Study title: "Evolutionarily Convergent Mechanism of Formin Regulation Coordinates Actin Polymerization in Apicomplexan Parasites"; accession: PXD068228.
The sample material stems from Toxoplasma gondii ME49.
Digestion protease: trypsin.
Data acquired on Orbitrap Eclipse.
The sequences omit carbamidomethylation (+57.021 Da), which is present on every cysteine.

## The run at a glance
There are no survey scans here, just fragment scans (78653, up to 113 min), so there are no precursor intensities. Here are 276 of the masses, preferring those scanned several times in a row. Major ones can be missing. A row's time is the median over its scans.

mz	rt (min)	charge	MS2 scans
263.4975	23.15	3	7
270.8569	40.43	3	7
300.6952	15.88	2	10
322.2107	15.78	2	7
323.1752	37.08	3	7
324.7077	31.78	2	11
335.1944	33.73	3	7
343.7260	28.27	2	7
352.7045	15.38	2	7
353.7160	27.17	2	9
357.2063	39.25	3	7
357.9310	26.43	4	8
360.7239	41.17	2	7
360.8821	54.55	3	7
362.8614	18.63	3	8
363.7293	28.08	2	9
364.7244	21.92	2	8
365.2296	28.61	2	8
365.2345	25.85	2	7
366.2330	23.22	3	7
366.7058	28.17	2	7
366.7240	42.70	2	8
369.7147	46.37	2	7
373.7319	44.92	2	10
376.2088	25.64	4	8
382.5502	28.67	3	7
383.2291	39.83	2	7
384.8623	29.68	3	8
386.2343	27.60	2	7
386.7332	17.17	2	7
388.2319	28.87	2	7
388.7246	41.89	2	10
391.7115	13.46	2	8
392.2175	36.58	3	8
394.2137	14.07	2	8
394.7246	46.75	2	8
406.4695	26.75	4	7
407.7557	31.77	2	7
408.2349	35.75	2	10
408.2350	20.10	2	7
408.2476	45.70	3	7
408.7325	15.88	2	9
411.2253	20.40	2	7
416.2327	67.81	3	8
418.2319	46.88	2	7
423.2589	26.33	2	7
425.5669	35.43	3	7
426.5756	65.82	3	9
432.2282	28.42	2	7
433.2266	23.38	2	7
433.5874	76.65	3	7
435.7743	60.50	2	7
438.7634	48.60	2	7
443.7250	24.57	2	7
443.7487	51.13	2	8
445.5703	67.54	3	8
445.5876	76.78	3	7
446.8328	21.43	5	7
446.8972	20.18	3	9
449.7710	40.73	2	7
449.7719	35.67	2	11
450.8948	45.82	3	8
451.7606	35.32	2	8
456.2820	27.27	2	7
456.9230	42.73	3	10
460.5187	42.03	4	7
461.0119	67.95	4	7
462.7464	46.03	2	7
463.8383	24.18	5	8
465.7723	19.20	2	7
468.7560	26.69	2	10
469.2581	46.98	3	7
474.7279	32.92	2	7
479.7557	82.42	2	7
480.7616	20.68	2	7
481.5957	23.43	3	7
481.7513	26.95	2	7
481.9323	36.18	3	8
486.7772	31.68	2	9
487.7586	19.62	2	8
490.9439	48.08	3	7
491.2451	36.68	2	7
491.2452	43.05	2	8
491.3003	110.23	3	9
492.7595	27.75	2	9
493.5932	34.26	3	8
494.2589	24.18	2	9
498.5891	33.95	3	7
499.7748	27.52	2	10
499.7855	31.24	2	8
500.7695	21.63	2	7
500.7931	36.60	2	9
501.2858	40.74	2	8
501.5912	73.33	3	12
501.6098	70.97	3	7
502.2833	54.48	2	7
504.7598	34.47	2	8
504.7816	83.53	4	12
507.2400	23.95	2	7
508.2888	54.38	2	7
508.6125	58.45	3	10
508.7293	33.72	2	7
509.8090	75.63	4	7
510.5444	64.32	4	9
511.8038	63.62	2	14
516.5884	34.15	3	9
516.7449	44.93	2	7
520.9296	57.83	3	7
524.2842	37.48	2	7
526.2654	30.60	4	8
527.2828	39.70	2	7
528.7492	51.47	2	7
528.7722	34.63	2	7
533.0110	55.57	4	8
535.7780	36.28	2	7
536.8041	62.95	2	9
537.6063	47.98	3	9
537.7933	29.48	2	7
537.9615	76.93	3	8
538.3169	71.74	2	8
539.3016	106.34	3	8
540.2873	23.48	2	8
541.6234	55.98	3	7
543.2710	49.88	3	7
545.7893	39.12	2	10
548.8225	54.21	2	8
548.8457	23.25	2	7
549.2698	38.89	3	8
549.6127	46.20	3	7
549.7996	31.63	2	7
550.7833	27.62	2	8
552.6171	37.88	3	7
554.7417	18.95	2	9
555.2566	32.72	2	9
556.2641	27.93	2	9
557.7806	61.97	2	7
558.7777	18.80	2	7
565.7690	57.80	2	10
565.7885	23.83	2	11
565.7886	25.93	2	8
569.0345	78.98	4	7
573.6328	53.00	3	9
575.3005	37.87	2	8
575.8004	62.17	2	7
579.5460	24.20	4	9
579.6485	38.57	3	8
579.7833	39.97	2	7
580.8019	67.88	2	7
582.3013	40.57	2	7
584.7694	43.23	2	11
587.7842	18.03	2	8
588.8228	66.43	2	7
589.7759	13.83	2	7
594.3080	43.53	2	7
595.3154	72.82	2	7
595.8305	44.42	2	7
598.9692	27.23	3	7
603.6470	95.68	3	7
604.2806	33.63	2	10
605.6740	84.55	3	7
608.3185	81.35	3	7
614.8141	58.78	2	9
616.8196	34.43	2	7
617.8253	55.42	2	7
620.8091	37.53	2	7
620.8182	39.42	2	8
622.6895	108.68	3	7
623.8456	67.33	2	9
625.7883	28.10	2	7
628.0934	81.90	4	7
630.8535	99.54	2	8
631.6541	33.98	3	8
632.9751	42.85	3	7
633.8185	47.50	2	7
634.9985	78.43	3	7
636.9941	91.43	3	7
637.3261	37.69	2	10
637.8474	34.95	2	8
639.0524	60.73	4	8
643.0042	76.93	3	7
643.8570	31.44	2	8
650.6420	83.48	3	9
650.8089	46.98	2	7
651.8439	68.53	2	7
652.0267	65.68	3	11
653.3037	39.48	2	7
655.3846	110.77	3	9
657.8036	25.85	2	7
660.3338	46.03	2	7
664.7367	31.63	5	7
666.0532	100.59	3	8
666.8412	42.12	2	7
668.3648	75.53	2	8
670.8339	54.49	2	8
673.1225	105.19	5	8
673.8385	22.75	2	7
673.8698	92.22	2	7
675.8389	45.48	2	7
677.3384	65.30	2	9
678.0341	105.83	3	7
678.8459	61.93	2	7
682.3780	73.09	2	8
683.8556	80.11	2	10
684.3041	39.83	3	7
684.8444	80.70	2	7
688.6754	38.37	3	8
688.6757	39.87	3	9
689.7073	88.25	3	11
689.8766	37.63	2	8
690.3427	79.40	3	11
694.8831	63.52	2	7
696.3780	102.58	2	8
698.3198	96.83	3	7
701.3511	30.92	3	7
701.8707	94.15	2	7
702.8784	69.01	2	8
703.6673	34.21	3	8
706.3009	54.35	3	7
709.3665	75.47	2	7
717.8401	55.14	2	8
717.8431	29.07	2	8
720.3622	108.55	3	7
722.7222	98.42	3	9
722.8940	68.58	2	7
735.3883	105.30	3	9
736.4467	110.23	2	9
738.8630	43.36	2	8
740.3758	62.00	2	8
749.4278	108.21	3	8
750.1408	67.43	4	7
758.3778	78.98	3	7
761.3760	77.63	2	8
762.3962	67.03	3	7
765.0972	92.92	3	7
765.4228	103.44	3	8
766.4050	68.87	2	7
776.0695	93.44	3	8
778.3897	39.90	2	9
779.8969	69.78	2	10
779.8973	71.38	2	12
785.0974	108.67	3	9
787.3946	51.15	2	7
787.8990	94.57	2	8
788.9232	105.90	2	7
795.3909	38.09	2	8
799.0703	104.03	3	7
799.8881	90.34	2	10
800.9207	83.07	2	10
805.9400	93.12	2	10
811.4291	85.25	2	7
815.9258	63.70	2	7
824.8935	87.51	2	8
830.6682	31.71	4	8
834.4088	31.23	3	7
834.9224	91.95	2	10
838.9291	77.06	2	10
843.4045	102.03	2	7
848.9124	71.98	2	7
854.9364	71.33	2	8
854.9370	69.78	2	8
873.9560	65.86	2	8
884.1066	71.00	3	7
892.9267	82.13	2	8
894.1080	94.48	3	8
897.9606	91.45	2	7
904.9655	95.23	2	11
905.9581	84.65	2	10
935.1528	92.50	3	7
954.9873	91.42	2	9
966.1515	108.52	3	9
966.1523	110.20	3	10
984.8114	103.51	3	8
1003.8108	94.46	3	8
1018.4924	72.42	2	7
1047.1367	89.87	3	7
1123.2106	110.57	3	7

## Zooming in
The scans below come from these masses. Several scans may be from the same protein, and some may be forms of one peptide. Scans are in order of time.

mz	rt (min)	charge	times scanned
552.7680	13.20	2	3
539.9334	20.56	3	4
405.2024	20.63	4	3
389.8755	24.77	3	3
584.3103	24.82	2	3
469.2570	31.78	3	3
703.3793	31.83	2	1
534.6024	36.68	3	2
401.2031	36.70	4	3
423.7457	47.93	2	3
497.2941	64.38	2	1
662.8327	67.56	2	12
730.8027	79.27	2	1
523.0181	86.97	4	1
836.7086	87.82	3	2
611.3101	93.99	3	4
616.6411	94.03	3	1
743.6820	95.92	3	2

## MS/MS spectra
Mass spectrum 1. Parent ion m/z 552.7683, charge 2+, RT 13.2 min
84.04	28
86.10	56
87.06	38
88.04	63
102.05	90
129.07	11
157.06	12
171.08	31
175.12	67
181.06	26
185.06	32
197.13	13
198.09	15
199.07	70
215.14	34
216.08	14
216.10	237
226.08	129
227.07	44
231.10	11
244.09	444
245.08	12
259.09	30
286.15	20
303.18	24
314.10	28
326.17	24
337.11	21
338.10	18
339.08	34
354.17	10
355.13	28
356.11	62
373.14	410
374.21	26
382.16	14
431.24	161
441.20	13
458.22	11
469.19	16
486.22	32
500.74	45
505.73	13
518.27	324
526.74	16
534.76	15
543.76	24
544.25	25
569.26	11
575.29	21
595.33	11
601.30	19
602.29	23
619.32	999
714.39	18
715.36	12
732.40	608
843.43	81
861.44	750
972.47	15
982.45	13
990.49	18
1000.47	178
Fragment ions: {"175.12": "y1 +R", "303.18": "y2 +Q", "374.21": "y3 +A", "431.24": "y4 +G", "518.27": "y5 +S", "619.32": "y6 +T", "732.40": "y7 +I", "861.44": "y8 +E", "990.49": "y9 +E", "244.09": "b2 +NE", "373.14": "b3 +E", "486.22": "b4 +I", "286.15": "y2-NH3", "601.30": "y6-H2O", "602.29": "y6-NH3", "714.39": "y7-H2O", "843.43": "y8-H2O", "972.47": "y9-H2O", "226.08": "b2-H2O", "227.07": "b2-NH3", "355.13": "b3-H2O", "356.11": "b3-NH3", "469.19": "b4-NH3", "87.06": "a1", "216.10": "a2", "458.22": "a4", "543.76": "precursor-H2O++", "129.07": "internal GA", "197.13": "internal IT-H2O", "215.14": "internal IT", "231.10": "internal EE-CO", "259.09": "internal EE", "84.04": "Imm-E-H2O", "86.10": "Imm-L/I", "102.05": "Imm-E"}
Peptide matches:
1) NEEITSGAQR [99%]
Protein: aspartate--tRNA ligase (TGME49_202530, S8F9A0)

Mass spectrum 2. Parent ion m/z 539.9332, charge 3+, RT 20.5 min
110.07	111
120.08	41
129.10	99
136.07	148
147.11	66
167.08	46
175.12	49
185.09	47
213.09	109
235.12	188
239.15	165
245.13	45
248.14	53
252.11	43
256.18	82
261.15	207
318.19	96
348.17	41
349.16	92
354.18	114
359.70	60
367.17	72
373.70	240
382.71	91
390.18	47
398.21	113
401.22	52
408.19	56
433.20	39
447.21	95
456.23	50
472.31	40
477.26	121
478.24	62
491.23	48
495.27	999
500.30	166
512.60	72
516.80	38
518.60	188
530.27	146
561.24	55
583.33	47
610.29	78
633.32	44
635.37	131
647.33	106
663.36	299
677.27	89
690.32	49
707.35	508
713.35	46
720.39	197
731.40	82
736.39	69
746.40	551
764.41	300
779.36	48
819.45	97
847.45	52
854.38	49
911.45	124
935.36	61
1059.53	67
Fragment ions: {"147.11": "y1 +K", "261.15": "y2 +N", "398.21": "y3 +H", "495.27": "y4 +P", "248.14": "y4++", "610.29": "y5 +D", "707.35": "y6 +P", "354.18": "y6++", "854.38": "y7 +M(ox)", "256.18": "b2 +VR", "500.30": "b4 +PF", "663.36": "b5 +Y", "764.41": "b6 +T", "382.71": "b6++", "911.45": "b7 +M(ox)", "456.23": "b7++", "129.10": "y1-H2O", "477.26": "y4-H2O", "478.24": "y4-NH3", "690.32": "y6-NH3", "239.15": "b2-NH3", "120.08": "b2-NH3++", "746.40": "b6-H2O", "373.70": "b6-H2O++", "847.45": "b7-CH4SO", "1059.53": "b9-CH4SO", "472.31": "a4", "635.37": "a5", "518.60": "precursor-CH4SO+++", "185.09": "internal PD-CO", "213.09": "internal PD", "235.12": "internal PH", "245.13": "internal PF", "252.11": "internal HN", "349.16": "internal PHN", "408.19": "internal PFY", "561.24": "internal PDPHN", "110.07": "Imm-H", "136.07": "Imm-Y"}
Peptide matches:
1) VRPFYTM(ox)PDPHNK [99%]
Protein: aspartate--tRNA ligase (TGME49_202530, S8F9A0)

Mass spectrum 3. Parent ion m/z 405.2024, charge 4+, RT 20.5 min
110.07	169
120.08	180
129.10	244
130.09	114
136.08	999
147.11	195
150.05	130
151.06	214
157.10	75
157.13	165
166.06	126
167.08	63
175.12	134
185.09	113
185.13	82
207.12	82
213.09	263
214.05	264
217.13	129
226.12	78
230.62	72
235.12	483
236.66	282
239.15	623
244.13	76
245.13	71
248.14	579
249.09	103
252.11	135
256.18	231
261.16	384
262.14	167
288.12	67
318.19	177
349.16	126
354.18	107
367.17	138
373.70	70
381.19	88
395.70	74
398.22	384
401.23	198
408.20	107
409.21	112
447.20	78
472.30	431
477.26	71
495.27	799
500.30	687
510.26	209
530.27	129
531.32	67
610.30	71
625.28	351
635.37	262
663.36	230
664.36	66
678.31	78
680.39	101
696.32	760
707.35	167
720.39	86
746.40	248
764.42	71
Same neutral mass as scan 2, in a different charge state and at about the same time. The peaks in common include scan 2's y1, y2, y3, y4, y4++, y5, y6 and y6++.
Fragment ions: {"147.11": "y1 +K", "261.16": "y2 +N", "398.22": "y3 +H", "495.27": "y4 +P", "248.14": "y4++", "610.30": "y5 +D", "707.35": "y6 +P", "354.18": "y6++", "256.18": "b2 +VR", "500.30": "b4 +PF", "663.36": "b5 +Y", "764.42": "b6 +T", "129.10": "y1-H2O", "130.09": "y1-NH3", "244.13": "y2-NH3", "381.19": "y3-NH3", "477.26": "y4-H2O", "239.15": "b2-NH3", "120.08": "b2-NH3++", "746.40": "b6-H2O", "373.70": "b6-H2O++", "472.30": "a4", "635.37": "a5", "185.09": "internal PD-CO", "207.12": "internal PH-CO", "213.09": "internal PD", "217.13": "internal PF-CO", "235.12": "internal PH", "245.13": "internal PF", "249.09": "internal TM(ox)", "252.11": "internal HN", "349.16": "internal PHN", "110.07": "Imm-H", "136.08": "Imm-Y"}
Peptide matches:
1) VRPFYTM(ox)PDPHNK [99%]
Protein: aspartate--tRNA ligase (TGME49_202530, S8F9A0)

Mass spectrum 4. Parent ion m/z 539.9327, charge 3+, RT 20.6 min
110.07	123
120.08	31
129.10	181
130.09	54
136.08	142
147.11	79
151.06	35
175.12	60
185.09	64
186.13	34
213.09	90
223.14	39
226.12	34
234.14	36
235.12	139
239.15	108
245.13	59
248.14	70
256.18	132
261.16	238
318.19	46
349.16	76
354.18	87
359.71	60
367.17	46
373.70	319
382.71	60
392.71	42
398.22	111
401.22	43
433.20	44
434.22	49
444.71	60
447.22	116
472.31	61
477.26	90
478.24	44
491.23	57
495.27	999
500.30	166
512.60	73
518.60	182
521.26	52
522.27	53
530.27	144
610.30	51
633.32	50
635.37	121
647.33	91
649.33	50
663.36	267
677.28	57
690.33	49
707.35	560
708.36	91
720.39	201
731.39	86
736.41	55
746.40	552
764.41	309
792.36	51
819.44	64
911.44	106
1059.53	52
The same precursor as scan 2 and at about the same time. Shared peaks include that scan's b7, y1, y2, y3, y4, y4++, y6 and y6++.
Fragment ions: {"147.11": "y1 +K", "261.16": "y2 +N", "398.22": "y3 +H", "495.27": "y4 +P", "248.14": "y4++", "707.35": "y6 +PD", "354.18": "y6++", "256.18": "b2 +VR", "500.30": "b4 +PF", "663.36": "b5 +Y", "764.41": "b6 +T", "382.71": "b6++", "911.44": "b7 +M(ox)", "129.10": "y1-H2O", "130.09": "y1-NH3", "477.26": "y4-H2O", "478.24": "y4-NH3", "690.33": "y6-NH3", "239.15": "b2-NH3", "120.08": "b2-NH3++", "746.40": "b6-H2O", "373.70": "b6-H2O++", "447.22": "b7-H2O++", "1059.53": "b9-CH4SO", "472.31": "a4", "635.37": "a5", "518.60": "precursor-CH4SO+++", "185.09": "internal PD-CO", "213.09": "internal PD", "235.12": "internal PH", "245.13": "internal PF", "349.16": "internal PHN", "110.07": "Imm-H", "136.08": "Imm-Y"}
Peptide matches:
1) VRPFYTM(ox)PDPHNK [99%]
Protein: aspartate--tRNA ligase (TGME49_202530, S8F9A0)

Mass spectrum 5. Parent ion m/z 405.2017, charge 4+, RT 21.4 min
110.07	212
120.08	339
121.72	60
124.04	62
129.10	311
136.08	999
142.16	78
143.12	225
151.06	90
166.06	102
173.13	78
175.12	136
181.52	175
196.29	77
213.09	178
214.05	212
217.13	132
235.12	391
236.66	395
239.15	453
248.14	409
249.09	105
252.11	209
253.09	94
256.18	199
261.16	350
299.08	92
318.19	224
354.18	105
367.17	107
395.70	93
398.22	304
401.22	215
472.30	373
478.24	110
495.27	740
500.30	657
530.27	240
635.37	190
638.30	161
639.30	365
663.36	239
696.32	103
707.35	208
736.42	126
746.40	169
Same neutral mass as scan 2, at another charge. Recurring here: scan 2's b4, b5, y2, y3, y4, y4++, y6 and y6++.
Fragment ions: {"261.16": "y2 +NK", "398.22": "y3 +H", "495.27": "y4 +P", "248.14": "y4++", "707.35": "y6 +PD", "354.18": "y6++", "256.18": "b2 +VR", "500.30": "b4 +PF", "663.36": "b5 +Y", "129.10": "y1-H2O", "478.24": "y4-NH3", "239.15": "b2-NH3", "120.08": "b2-NH3++", "746.40": "b6-H2O", "472.30": "a4", "635.37": "a5", "213.09": "internal PD", "235.12": "internal PH", "249.09": "internal TM(ox)", "252.11": "internal HN", "110.07": "Imm-H", "136.08": "Imm-Y"}
Peptide matches:
1) VRPFYTM(ox)PDPHNK [99%]
Protein: aspartate--tRNA ligase (TGME49_202530, S8F9A0)

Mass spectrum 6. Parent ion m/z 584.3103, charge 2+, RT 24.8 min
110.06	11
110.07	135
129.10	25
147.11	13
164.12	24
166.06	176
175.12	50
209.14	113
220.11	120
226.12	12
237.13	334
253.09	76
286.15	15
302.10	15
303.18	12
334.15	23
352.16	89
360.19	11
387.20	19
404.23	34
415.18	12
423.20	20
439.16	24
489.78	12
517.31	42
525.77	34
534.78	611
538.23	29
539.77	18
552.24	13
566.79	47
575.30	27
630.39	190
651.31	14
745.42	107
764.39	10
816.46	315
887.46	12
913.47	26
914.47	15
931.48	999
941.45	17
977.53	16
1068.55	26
Fragment ions: {"175.12": "y1 +R", "303.18": "y2 +Q", "404.23": "y3 +T", "517.31": "y4 +L", "630.39": "y5 +L", "745.42": "y6 +D", "816.46": "y7 +A", "931.48": "y8 +D", "1068.55": "y9 +H", "534.78": "y9++", "237.13": "b2 +VH", "352.16": "b3 +D", "423.20": "b4 +A", "538.23": "b5 +D", "651.31": "b6 +L", "764.39": "b7 +L", "286.15": "y2-NH3", "387.20": "y3-NH3", "913.47": "y8-H2O", "914.47": "y8-NH3", "525.77": "y9-H2O++", "334.15": "b3-H2O", "209.14": "a2", "253.09": "internal HD", "302.10": "internal DAD", "415.18": "internal DADL", "439.16": "internal HDAD", "110.07": "Imm-H"}
Peptide matches:
1) VHDADLLTQR [99%]
Protein: aspartate--tRNA ligase (TGME49_202530, S8F9A0)

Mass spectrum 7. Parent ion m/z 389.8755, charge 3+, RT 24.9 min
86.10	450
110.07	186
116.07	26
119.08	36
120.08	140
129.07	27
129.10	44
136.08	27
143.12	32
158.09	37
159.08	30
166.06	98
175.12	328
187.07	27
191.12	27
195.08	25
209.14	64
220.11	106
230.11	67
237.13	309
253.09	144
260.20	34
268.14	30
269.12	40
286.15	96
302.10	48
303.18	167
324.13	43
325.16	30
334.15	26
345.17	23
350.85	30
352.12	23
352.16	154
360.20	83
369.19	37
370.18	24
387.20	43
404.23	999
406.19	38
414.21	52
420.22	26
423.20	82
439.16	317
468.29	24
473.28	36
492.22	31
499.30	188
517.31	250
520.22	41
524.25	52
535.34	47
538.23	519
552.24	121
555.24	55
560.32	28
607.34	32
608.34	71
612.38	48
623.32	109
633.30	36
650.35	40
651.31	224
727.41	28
The same neutral mass as scan 6, in a different charge state and at about the same time. Recurring here: scan 6's b3, b4, b5, b6, y1, y2, y3 and y4.
Fragment ions: {"175.12": "y1 +R", "303.18": "y2 +Q", "404.23": "y3 +T", "517.31": "y4 +L", "237.13": "b2 +VH", "352.16": "b3 +D", "423.20": "b4 +A", "538.23": "b5 +D", "651.31": "b6 +L", "158.09": "y1-NH3", "286.15": "y2-NH3", "387.20": "y3-NH3", "499.30": "y4-H2O", "612.38": "y5-H2O", "727.41": "y6-H2O", "334.15": "b3-H2O", "520.22": "b5-H2O", "633.30": "b6-H2O", "209.14": "a2", "623.32": "a6", "159.08": "internal DA-CO", "187.07": "internal DA", "230.11": "internal TQ", "253.09": "internal HD", "302.10": "internal DAD", "324.13": "internal HDA", "439.16": "internal HDAD", "86.10": "Imm-L/I", "110.07": "Imm-H"}
Peptide matches:
1) VHDADLLTQR [99%]
Protein: aspartate--tRNA ligase (TGME49_202530, S8F9A0)

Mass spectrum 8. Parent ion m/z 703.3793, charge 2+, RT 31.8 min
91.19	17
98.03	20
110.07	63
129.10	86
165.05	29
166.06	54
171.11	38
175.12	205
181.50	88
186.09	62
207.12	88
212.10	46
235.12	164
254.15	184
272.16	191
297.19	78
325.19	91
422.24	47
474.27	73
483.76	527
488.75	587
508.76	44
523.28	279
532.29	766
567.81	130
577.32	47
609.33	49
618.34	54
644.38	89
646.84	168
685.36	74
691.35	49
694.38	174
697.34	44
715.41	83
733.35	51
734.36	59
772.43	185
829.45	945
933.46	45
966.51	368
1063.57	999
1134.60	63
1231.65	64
Fragment ions: {"175.12": "y1 +R", "474.27": "y4 +GLE", "644.38": "y6 +GI", "715.41": "y7 +A", "772.43": "y8 +G", "829.45": "y9 +G", "966.51": "y10 +H", "483.76": "y10++", "1063.57": "y11 +P", "532.29": "y11++", "1134.60": "y12 +A", "567.81": "y12++", "618.34": "y13++ +T", "646.84": "y14++ +G", "171.11": "b2 +LG", "272.16": "b3 +T", "577.32": "b6 +APH", "691.35": "b8 +GG", "1231.65": "b14", "523.28": "y11-H2O++", "609.33": "y13-H2O++", "254.15": "b3-H2O", "325.19": "b4-H2O", "422.24": "b5-H2O", "694.38": "precursor-H2O++", "186.09": "internal GGA", "207.12": "internal PH-CO", "235.12": "internal PH", "110.07": "Imm-H"}
Peptide matches:
1) LGTAPHGGAGIGLER [99%]
Protein: aspartate--tRNA ligase (TGME49_202530, S8F9A0)

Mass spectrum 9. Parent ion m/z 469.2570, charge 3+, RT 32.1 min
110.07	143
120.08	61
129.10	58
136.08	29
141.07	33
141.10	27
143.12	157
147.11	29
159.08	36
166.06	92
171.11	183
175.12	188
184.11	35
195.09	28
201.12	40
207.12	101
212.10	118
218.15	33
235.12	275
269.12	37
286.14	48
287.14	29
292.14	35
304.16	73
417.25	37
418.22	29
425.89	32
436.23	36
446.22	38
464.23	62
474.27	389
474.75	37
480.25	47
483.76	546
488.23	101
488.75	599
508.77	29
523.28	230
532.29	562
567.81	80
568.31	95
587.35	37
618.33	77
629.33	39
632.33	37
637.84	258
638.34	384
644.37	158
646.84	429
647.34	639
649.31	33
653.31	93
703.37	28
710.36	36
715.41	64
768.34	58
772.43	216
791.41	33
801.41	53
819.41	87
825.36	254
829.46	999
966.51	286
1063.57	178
Same neutral mass as scan 8, in a different charge state and at about the same time. Shared peaks include scan 8's y9, y10, y10++, y11, y11++, y12++, y13++ and y14++.
Fragment ions: {"175.12": "y1 +R", "304.16": "y2 +E", "417.25": "y3 +L", "474.27": "y4 +G", "587.35": "y5 +I", "644.37": "y6 +G", "715.41": "y7 +A", "772.43": "y8 +G", "829.46": "y9 +G", "966.51": "y10 +H", "483.76": "y10++", "1063.57": "y11 +P", "532.29": "y11++", "567.81": "y12++ +A", "618.33": "y13++ +T", "646.84": "y14++ +G", "171.11": "b2 +LG", "819.41": "b10", "287.14": "y2-NH3", "474.75": "y10-H2O++", "523.28": "y11-H2O++", "637.84": "y14-H2O++", "801.41": "b10-H2O", "143.12": "a2", "141.07": "internal GT-H2O", "159.08": "internal GT", "195.09": "internal HG", "207.12": "internal PH-CO", "235.12": "internal PH", "292.14": "internal PHG", "110.07": "Imm-H", "568.31": "y12++ M+1", "638.34": "y14-H2O++ M+1", "647.34": "y14++ M+1"}
Peptide matches:
1) LGTAPHGGAGIGLER [99%]
Protein: aspartate--tRNA ligase (TGME49_202530, S8F9A0)

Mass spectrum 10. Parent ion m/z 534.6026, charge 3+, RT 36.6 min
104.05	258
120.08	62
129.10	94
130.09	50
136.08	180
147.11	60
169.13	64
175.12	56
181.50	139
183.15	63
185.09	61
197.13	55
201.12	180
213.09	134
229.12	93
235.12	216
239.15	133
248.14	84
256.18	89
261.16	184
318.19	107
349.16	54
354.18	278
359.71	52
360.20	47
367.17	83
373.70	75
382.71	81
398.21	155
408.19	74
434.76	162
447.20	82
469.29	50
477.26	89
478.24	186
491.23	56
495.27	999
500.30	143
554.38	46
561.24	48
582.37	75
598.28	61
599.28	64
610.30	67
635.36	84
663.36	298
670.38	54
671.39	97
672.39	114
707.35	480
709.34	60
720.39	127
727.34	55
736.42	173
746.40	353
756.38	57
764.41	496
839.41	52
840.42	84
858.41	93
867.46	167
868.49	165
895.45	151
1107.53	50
Compared with scan 4, this peptide measures about 15.99 Da lighter. Recurring here: that scan's b6++, y1, y2, y3, y4, y4++, y6 and y6++. Shifted by that mass: that scan's b7 to 895.45.
Fragment ions: {"147.11": "y1 +K", "261.16": "y2 +N", "398.21": "y3 +H", "495.27": "y4 +P", "248.14": "y4++", "610.30": "y5 +D", "707.35": "y6 +P", "354.18": "y6++", "256.18": "b2 +VR", "500.30": "b4 +PF", "663.36": "b5 +Y", "764.41": "b6 +T", "382.71": "b6++", "895.45": "b7 +M", "1107.53": "b9 +PD", "129.10": "y1-H2O", "130.09": "y1-NH3", "477.26": "y4-H2O", "478.24": "y4-NH3", "239.15": "b2-NH3", "120.08": "b2-NH3++", "746.40": "b6-H2O", "373.70": "b6-H2O++", "635.36": "a5", "736.42": "a6", "867.46": "a7", "185.09": "internal PD-CO", "213.09": "internal PD", "235.12": "internal PH", "349.16": "internal PHN", "408.19": "internal PFY", "447.20": "internal PDPH", "561.24": "internal PDPHN", "104.05": "Imm-M", "136.08": "Imm-Y"}
Peptide matches:
1) VRPFYTMPDPHNK [99%]
Protein: aspartate--tRNA ligase (TGME49_202530, S8F9A0)

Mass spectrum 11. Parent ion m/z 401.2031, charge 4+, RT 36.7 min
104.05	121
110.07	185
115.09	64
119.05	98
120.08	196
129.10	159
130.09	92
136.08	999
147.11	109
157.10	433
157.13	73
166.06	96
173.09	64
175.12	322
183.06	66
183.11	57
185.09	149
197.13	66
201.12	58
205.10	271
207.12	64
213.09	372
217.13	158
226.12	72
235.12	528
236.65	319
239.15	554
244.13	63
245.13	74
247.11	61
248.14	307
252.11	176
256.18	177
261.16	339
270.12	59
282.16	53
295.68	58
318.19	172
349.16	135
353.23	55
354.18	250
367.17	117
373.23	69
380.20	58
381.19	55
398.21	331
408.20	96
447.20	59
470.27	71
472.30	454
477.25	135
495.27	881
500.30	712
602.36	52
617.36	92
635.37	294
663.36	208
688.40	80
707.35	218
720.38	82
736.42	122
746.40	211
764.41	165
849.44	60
Same neutral mass as scan 10, at another charge and at about the same time. Shared peaks include that scan's b6, y1, y2, y3, y4, y4++, y6 and y6++.
Fragment ions: {"147.11": "y1 +K", "261.16": "y2 +N", "398.21": "y3 +H", "495.27": "y4 +P", "248.14": "y4++", "707.35": "y6 +PD", "354.18": "y6++", "256.18": "b2 +VR", "353.23": "b3 +P", "500.30": "b4 +F", "663.36": "b5 +Y", "764.41": "b6 +T", "129.10": "y1-H2O", "130.09": "y1-NH3", "244.13": "y2-NH3", "380.20": "y3-H2O", "381.19": "y3-NH3", "477.25": "y4-H2O", "239.15": "b2-NH3", "120.08": "b2-NH3++", "746.40": "b6-H2O", "472.30": "a4", "635.37": "a5", "736.42": "a6", "185.09": "internal PD-CO", "207.12": "internal PH-CO", "213.09": "internal PD", "217.13": "internal PF-CO", "235.12": "internal PH", "245.13": "internal PF", "252.11": "internal HN", "349.16": "internal PHN", "447.20": "internal PDPH", "104.05": "Imm-M", "110.07": "Imm-H", "136.08": "Imm-Y"}
Peptide matches:
1) VRPFYTMPDPHNK [99%]
Protein: aspartate--tRNA ligase (TGME49_202530, S8F9A0)

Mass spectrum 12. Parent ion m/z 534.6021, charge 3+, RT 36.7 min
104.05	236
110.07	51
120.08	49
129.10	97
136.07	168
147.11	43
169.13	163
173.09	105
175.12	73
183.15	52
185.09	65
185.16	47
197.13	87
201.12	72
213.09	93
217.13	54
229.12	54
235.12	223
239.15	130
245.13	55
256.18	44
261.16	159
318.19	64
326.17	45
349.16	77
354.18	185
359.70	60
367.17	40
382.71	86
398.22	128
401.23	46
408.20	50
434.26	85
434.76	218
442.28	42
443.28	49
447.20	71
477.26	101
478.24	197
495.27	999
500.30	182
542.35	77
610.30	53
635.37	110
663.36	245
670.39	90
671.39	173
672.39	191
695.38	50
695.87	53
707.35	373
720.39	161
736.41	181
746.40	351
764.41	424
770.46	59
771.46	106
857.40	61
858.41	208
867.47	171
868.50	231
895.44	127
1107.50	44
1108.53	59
Same neutral mass as scan 11, in a different charge state and at about the same time. The peaks in common include scan 11's b5, b6, y1, y2, y3, y4, y6 and y6++.
Fragment ions: {"147.11": "y1 +K", "261.16": "y2 +N", "398.22": "y3 +H", "495.27": "y4 +P", "610.30": "y5 +D", "707.35": "y6 +P", "354.18": "y6++", "256.18": "b2 +VR", "500.30": "b4 +PF", "663.36": "b5 +Y", "764.41": "b6 +T", "382.71": "b6++", "895.44": "b7 +M", "129.10": "y1-H2O", "477.26": "y4-H2O", "478.24": "y4-NH3", "239.15": "b2-NH3", "120.08": "b2-NH3++", "746.40": "b6-H2O", "635.37": "a5", "736.41": "a6", "185.09": "internal PD-CO", "213.09": "internal PD", "217.13": "internal PF-CO", "235.12": "internal PH", "245.13": "internal PF", "349.16": "internal PHN", "447.20": "internal PDPH", "104.05": "Imm-M", "110.07": "Imm-H", "136.07": "Imm-Y"}
Peptide matches:
1) VRPFYTMPDPHNK [99%]
Protein: aspartate--tRNA ligase (TGME49_202530, S8F9A0)

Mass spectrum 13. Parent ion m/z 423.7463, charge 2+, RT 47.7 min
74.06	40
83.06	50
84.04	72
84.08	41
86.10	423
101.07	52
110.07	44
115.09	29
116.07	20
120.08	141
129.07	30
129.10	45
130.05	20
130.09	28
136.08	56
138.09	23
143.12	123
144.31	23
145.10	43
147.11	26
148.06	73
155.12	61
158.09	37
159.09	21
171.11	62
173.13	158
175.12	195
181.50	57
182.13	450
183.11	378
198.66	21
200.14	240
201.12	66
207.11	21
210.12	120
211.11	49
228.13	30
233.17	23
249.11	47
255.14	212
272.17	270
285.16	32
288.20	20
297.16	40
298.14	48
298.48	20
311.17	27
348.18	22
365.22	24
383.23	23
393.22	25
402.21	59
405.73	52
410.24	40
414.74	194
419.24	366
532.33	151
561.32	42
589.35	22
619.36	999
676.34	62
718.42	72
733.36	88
Fragment ions: {"175.12": "y1 +R", "272.17": "y2 +P", "419.24": "y3 +F", "532.33": "y4 +L", "619.36": "y5 +S", "718.42": "y6 +V", "228.13": "b2 +QV", "158.09": "y1-NH3", "255.14": "y2-NH3", "402.21": "y3-NH3", "210.12": "b2-H2O", "211.11": "b2-NH3", "297.16": "b3-H2O", "298.14": "b3-NH3", "410.24": "b4-H2O", "101.07": "a1", "200.14": "a2", "414.74": "precursor-H2O++", "173.13": "internal SL-CO", "183.11": "internal SL-H2O", "201.12": "internal SL", "84.04": "Imm-Q-NH3", "86.10": "Imm-L/I", "120.08": "Imm-F"}
Peptide matches:
1) QVSLFPR [99%]
Protein: aspartate--tRNA ligase (TGME49_202530, S8F9A0)

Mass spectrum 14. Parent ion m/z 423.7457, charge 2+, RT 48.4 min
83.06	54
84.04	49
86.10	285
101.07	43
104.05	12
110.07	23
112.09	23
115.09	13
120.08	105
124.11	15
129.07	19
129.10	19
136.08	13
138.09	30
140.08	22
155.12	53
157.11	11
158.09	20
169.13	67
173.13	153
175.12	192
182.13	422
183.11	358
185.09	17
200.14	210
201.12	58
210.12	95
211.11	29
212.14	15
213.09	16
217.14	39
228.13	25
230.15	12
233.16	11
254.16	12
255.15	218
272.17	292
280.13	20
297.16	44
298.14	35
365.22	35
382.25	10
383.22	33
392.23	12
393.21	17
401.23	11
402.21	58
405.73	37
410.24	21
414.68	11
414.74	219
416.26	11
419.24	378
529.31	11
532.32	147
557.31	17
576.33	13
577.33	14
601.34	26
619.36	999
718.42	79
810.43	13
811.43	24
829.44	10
The same precursor as scan 13. Recurring here: scan 13's b2, y1, y2, y3, y4, y5 and y6.
Fragment ions: {"175.12": "y1 +R", "272.17": "y2 +P", "419.24": "y3 +F", "532.32": "y4 +L", "619.36": "y5 +S", "718.42": "y6 +V", "228.13": "b2 +QV", "157.11": "y1-H2O", "158.09": "y1-NH3", "254.16": "y2-H2O", "255.15": "y2-NH3", "401.23": "y3-H2O", "402.21": "y3-NH3", "601.34": "y5-H2O", "210.12": "b2-H2O", "211.11": "b2-NH3", "297.16": "b3-H2O", "298.14": "b3-NH3", "410.24": "b4-H2O", "557.31": "b5-H2O", "101.07": "a1", "200.14": "a2", "414.74": "precursor-H2O++", "173.13": "internal SL-CO", "183.11": "internal SL-H2O", "201.12": "internal SL", "84.04": "Imm-Q-NH3", "86.10": "Imm-L/I", "112.09": "Imm-R-NH3", "120.08": "Imm-F"}
Peptide matches:
1) QVSLFPR [99%]
Protein: aspartate--tRNA ligase (TGME49_202530, S8F9A0)

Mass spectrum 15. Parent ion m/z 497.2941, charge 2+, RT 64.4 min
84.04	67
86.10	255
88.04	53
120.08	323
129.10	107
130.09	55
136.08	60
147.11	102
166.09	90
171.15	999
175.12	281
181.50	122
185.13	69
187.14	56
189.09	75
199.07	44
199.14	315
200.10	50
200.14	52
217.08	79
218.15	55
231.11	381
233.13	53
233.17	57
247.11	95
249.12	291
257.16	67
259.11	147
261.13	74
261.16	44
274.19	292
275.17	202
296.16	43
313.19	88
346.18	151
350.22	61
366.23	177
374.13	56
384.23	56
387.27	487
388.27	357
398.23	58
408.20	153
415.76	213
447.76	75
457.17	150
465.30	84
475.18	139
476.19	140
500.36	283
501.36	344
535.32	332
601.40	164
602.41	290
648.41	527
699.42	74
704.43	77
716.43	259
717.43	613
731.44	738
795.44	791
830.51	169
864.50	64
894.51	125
Fragment ions: {"147.11": "y1 +K", "218.15": "y2 +A", "275.17": "y3 +G", "535.32": "y5 +FL", "648.41": "y6 +L", "795.44": "y7 +M(ox)", "398.23": "y7++", "894.51": "y8 +V", "447.76": "y8++", "199.14": "b2 +VV", "346.18": "b3 +M(ox)", "129.10": "y1-H2O", "130.09": "y1-NH3", "200.14": "y2-H2O", "257.16": "y3-H2O", "731.44": "y7-CH4SO", "366.23": "y7-CH4SO++", "830.51": "y8-CH4SO", "415.76": "y8-CH4SO++", "171.15": "a2", "465.30": "precursor-CH4SO++", "408.20": "internal M(ox)LF", "86.10": "Imm-L/I", "120.08": "Imm-F"}
Peptide matches:
1) VVM(ox)LFLGAK [99%]
Protein: aspartate--tRNA ligase (TGME49_202530, S8F9A0)
Likely also present: EFDTLIVR (2+), giving y1 175.12, y2 274.19, y3 387.27, y4 500.36, y5 601.40, y6 716.43

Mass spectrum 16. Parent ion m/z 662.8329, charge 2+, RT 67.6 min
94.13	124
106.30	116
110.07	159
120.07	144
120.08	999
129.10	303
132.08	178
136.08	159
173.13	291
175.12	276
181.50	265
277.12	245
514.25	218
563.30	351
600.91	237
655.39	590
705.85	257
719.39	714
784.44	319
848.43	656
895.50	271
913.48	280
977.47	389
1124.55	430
Fragment ions: {"175.12": "y1 +R", "563.30": "y4 +QM(ox)L", "719.39": "y6 +GV", "848.43": "y7 +E", "977.47": "y8 +E", "1124.55": "y9 +F", "655.39": "y6-CH4SO", "784.44": "y7-CH4SO", "173.13": "a2", "277.12": "internal FE", "120.08": "Imm-F"}
Peptide matches:
1) LSFEEGVQM(ox)LR [99%]
Protein: aspartate--tRNA ligase (TGME49_202530, S8F9A0)

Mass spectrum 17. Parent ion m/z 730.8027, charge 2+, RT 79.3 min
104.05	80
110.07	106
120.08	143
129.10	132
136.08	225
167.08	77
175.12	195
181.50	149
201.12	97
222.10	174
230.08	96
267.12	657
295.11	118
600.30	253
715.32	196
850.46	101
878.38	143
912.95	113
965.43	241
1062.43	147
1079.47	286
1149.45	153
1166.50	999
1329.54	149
Fragment ions: {"175.12": "y1 +R", "600.30": "y4 +FFM", "715.32": "y5 +D", "878.38": "y6 +Y", "965.43": "y7 +S", "1079.47": "y8 +N", "1166.50": "y9 +S", "1329.54": "y10 +Y", "295.11": "b2 +MY", "1062.43": "y8-NH3", "267.12": "a2", "104.05": "Imm-M", "120.08": "Imm-F", "136.08": "Imm-Y"}
Peptide matches:
1) MYSNSYDFFMR [99%]
Protein: aspartate--tRNA ligase (TGME49_202530, S8F9A0)

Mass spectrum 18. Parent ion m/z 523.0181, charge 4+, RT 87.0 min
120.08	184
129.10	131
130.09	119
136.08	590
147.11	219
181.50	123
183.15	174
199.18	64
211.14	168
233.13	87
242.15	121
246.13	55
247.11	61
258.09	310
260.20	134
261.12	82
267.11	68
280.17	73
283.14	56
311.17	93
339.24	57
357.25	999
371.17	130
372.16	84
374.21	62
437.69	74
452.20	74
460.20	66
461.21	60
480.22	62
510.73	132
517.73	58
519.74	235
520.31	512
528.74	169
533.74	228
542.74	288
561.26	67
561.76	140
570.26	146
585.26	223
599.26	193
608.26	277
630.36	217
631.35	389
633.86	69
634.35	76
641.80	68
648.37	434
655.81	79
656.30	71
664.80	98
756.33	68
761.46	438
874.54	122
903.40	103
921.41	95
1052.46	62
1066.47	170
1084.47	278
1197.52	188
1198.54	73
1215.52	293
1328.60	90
Fragment ions: {"147.11": "y1 +K", "260.20": "y2 +L", "357.25": "y3 +P", "520.31": "y4 +Y", "648.37": "y5 +Q", "761.46": "y6 +L", "874.54": "y7 +L", "921.41": "b7", "461.21": "b7++", "1084.47": "b8 +Y", "542.74": "b8++", "1215.52": "b9 +M", "608.26": "b9++", "1328.60": "b10 +L", "664.80": "b10++", "129.10": "y1-H2O", "130.09": "y1-NH3", "339.24": "y3-H2O", "631.35": "y5-NH3", "756.33": "b6-H2O", "903.40": "b7-H2O", "452.20": "b7-H2O++", "1066.47": "b8-H2O", "533.74": "b8-H2O++", "599.26": "b9-H2O++", "183.15": "internal PL-CO", "211.14": "internal PL", "233.13": "internal YP-CO", "242.15": "internal LQ", "261.12": "internal YP", "374.21": "internal YPL", "120.08": "Imm-F", "136.08": "Imm-Y"}
Peptide matches:
1) EKYHTDFYMLLQYPLK [99%]
Protein: aspartate--tRNA ligase (TGME49_202530, S8F9A0)

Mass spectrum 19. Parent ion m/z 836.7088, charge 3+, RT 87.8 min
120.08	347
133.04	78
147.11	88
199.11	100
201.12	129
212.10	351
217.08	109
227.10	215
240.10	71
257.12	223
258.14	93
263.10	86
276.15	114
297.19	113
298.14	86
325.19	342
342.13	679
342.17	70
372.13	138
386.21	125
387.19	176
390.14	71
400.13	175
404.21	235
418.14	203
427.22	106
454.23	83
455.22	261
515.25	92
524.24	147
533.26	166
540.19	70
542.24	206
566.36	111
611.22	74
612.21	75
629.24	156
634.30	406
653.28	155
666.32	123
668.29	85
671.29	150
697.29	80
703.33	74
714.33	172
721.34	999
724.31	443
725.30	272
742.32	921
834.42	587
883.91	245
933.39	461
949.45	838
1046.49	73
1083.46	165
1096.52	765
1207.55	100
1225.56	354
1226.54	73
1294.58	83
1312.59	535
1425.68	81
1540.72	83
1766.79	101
Fragment ions: {"147.11": "y1 +K", "276.15": "y2 +E", "404.21": "y3 +Q", "533.26": "y4 +E", "634.30": "y5 +T", "721.34": "y6 +S", "834.42": "y7 +L", "949.45": "y8 +D", "1096.52": "y9 +F", "1225.56": "y10 +E", "1312.59": "y11 +S", "1425.68": "y12 +L", "1766.79": "y15 +PED", "883.91": "y15++", "418.14": "b4", "629.24": "b6 +PN", "742.32": "b7 +I", "258.14": "y2-H2O", "386.21": "y3-H2O", "387.19": "y3-NH3", "703.33": "y6-H2O", "1207.55": "y10-H2O", "1294.58": "y11-H2O", "240.10": "b3-H2O", "400.13": "b4-H2O", "611.22": "b6-H2O", "612.21": "b6-NH3", "724.31": "b7-H2O", "725.30": "b7-NH3", "390.14": "a4", "714.33": "a7", "199.11": "internal PE-CO", "201.12": "internal LS", "212.10": "internal PN", "217.08": "internal SE", "227.10": "internal PE", "263.10": "internal FD", "325.19": "internal PNI", "342.13": "internal PED", "372.13": "internal CPN", "454.23": "internal NIPE", "455.22": "internal IPED", "542.24": "internal PEDLS", "671.29": "internal PEDLSE", "120.08": "Imm-F", "133.04": "Imm-C(cam)"}
Peptide matches:
1) EAGCPNIPEDLSEFDLSTEQEK [99%]
Protein: aspartate--tRNA ligase (TGME49_202530, S8F9A0)

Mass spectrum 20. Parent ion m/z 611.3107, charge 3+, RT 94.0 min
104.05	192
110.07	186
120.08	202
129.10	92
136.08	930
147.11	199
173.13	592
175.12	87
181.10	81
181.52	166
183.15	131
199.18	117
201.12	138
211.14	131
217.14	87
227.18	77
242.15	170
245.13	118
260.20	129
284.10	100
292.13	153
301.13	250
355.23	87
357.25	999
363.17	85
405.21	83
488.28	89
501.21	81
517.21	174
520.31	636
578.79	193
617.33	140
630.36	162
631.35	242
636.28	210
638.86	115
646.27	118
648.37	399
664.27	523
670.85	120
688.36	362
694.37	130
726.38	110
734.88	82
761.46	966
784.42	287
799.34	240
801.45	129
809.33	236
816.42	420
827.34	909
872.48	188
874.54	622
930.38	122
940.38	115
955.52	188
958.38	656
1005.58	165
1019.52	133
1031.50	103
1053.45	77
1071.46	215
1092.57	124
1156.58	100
Against scan 18, this peptide measures about 257.13 Da lighter. Shared peaks include that scan's y1, y2, y3, y4, y5, y6 and y7. Moved by the same mass: that scan's b7 to 664.27 (b5 here), b8 to 827.34 (b6 here), b9 to 958.38 (b7 here), b10 to 1071.46 (b8 here).
Fragment ions: {"147.11": "y1 +K", "260.20": "y2 +L", "357.25": "y3 +P", "520.31": "y4 +Y", "648.37": "y5 +Q", "761.46": "y6 +L", "874.54": "y7 +L", "1005.58": "y8 +M", "301.13": "b2 +YH", "517.21": "b4 +TD", "664.27": "b5 +F", "827.34": "b6 +Y", "958.38": "b7 +M", "1071.46": "b8 +L", "129.10": "y1-H2O", "631.35": "y5-NH3", "809.33": "b6-H2O", "940.38": "b7-H2O", "1053.45": "b8-H2O", "636.28": "a5", "799.34": "a6", "930.38": "a7", "183.15": "internal PL-CO", "199.18": "internal LL-CO", "211.14": "internal PL", "217.14": "internal ML-CO", "227.18": "internal LL", "242.15": "internal LQ", "245.13": "internal ML", "292.13": "internal QY", "355.23": "internal LLQ", "405.21": "internal LQY", "501.21": "internal HTDF", "104.05": "Imm-M", "110.07": "Imm-H", "120.08": "Imm-F", "136.08": "Imm-Y"}
Peptide matches:
1) YHTDFYMLLQYPLK [99%]
Protein: aspartate--tRNA ligase (TGME49_202530, S8F9A0)
Likely also present: SLYQALHM(ox)ALAEELAR (3+), giving y1 175.12, b2 201.12, y4 488.28, y5 617.33, y6 688.36, y7 801.45, y8 872.48, y9 1019.52, b9 1031.50, y10 1156.58

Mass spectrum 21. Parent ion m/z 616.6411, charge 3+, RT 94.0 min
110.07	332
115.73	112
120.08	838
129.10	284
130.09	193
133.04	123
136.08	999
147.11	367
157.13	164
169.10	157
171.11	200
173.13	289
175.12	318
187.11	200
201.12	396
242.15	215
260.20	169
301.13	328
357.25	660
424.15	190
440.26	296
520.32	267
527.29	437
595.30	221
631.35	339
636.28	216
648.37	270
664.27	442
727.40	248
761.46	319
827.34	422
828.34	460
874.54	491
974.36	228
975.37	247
Against scan 20, the neutral mass is about 15.99 Da heavier. The peaks in common include scan 20's b6, y1, y2, y3, y4, y5, y6 and y7. Shifted by that mass: that scan's b7 to 974.36.
Fragment ions: {"147.11": "y1 +K", "260.20": "y2 +L", "357.25": "y3 +P", "520.32": "y4 +Y", "648.37": "y5 +Q", "761.46": "y6 +L", "874.54": "y7 +L", "301.13": "b2 +YH", "664.27": "b5 +TDF", "827.34": "b6 +Y", "974.36": "b7 +M(ox)", "129.10": "y1-H2O", "130.09": "y1-NH3", "631.35": "y5-NH3", "636.28": "a5", "242.15": "internal LQ", "110.07": "Imm-H", "120.08": "Imm-F", "136.08": "Imm-Y", "975.37": "b7 M+1"}
Peptide matches:
1) YHTDFYM(ox)LLQYPLK [99%]
Protein: aspartate--tRNA ligase (TGME49_202530, S8F9A0)

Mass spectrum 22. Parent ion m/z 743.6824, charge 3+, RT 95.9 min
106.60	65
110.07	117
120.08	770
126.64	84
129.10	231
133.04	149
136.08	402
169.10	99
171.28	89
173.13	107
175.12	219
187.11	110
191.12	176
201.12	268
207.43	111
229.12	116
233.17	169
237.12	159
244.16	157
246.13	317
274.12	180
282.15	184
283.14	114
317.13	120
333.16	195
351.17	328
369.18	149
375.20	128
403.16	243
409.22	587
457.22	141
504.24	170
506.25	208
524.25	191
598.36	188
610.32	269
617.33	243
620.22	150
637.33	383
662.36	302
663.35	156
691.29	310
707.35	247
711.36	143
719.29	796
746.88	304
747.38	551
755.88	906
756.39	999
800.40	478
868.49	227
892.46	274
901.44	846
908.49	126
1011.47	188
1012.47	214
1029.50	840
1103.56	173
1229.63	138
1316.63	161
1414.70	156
Fragment ions: {"175.12": "y1 +R", "409.22": "y3 +SF", "524.25": "y4 +D", "637.33": "y5 +I", "800.40": "y6 +Y", "901.44": "y7 +T", "1029.50": "y8 +Q", "1229.63": "y10 +SI", "707.35": "y12++ +PS", "755.88": "y13++ +P", "274.12": "b2 +CL", "403.16": "b3 +E", "620.22": "b5 +CG", "719.29": "b6 +V", "1012.47": "y8-NH3", "506.25": "y8-H2O++", "746.88": "y13-H2O++", "747.38": "y13-NH3++", "133.04": "a1", "246.13": "a2", "691.29": "a6", "173.13": "internal SI-CO", "201.12": "internal SI", "229.12": "internal ID", "282.15": "internal PPS", "317.13": "internal CGV", "369.18": "internal PPSS", "610.32": "internal PPSSIQ", "120.08": "Imm-F", "136.08": "Imm-Y", "756.39": "y13++ M+1"}
Peptide matches:
1) CLECGVPPSSIQTYIDSFR [99%]
Protein: aspartate--tRNA ligase (TGME49_202530, S8F9A0)

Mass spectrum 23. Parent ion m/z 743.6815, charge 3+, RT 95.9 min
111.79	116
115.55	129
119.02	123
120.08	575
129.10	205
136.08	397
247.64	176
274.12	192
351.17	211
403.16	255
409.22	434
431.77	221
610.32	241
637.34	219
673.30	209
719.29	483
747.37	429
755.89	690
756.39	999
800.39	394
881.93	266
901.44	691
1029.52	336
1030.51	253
The same precursor as scan 22 and at about the same time. Shared peaks include that scan's b3, b6, y3, y5, y6, y7, y8 and y13++.
Fragment ions: {"409.22": "y3 +SFR", "637.34": "y5 +ID", "800.39": "y6 +Y", "901.44": "y7 +T", "1029.52": "y8 +Q", "755.89": "y13++", "274.12": "b2 +CL", "403.16": "b3 +E", "719.29": "b6 +CGV", "747.37": "y13-NH3++", "610.32": "internal PPSSIQ", "120.08": "Imm-F", "136.08": "Imm-Y", "756.39": "y13++ M+1"}
Peptide matches:
1) CLECGVPPSSIQTYIDSFR [90%]
Protein: aspartate--tRNA ligase (TGME49_202530, S8F9A0)

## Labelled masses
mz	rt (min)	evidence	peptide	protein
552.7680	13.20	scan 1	NEEITSGAQR	aspartate--tRNA ligase (S8F9A0)
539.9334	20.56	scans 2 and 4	VRPFYTM(ox)PDPHNK	aspartate--tRNA ligase (S8F9A0)
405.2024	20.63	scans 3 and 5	VRPFYTM(ox)PDPHNK	aspartate--tRNA ligase (S8F9A0)
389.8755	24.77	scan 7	VHDADLLTQR	aspartate--tRNA ligase (S8F9A0)
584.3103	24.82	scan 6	VHDADLLTQR	aspartate--tRNA ligase (S8F9A0)
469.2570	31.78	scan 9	LGTAPHGGAGIGLER	aspartate--tRNA ligase (S8F9A0)
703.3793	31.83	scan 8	LGTAPHGGAGIGLER	aspartate--tRNA ligase (S8F9A0)
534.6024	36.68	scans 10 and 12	VRPFYTMPDPHNK	aspartate--tRNA ligase (S8F9A0)
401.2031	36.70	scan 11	VRPFYTMPDPHNK	aspartate--tRNA ligase (S8F9A0)
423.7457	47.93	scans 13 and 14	QVSLFPR	aspartate--tRNA ligase (S8F9A0)
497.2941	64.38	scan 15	VVM(ox)LFLGAK	aspartate--tRNA ligase (S8F9A0)
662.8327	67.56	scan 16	LSFEEGVQM(ox)LR	aspartate--tRNA ligase (S8F9A0)
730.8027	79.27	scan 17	MYSNSYDFFMR	aspartate--tRNA ligase (S8F9A0)
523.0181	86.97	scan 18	EKYHTDFYMLLQYPLK	aspartate--tRNA ligase (S8F9A0)
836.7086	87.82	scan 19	EAGCPNIPEDLSEFDLSTEQEK	aspartate--tRNA ligase (S8F9A0)
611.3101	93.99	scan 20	YHTDFYMLLQYPLK	aspartate--tRNA ligase (S8F9A0)
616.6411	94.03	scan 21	YHTDFYM(ox)LLQYPLK	aspartate--tRNA ligase (S8F9A0)
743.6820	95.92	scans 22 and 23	CLECGVPPSSIQTYIDSFR	aspartate--tRNA ligase (S8F9A0)

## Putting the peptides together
- Scans 1, 2, 3, 4, 5, 6, 7, 8, 9, 10, 11, 12, 13, 14, 15, 16, 17, 18, 19, 20, 21, 22 and 23: 12 peptides of aspartate--tRNA ligase (TGME49_202530, S8F9A0). These scans cover residues 614-646, 654-756 and 760-766 of its 773 residues.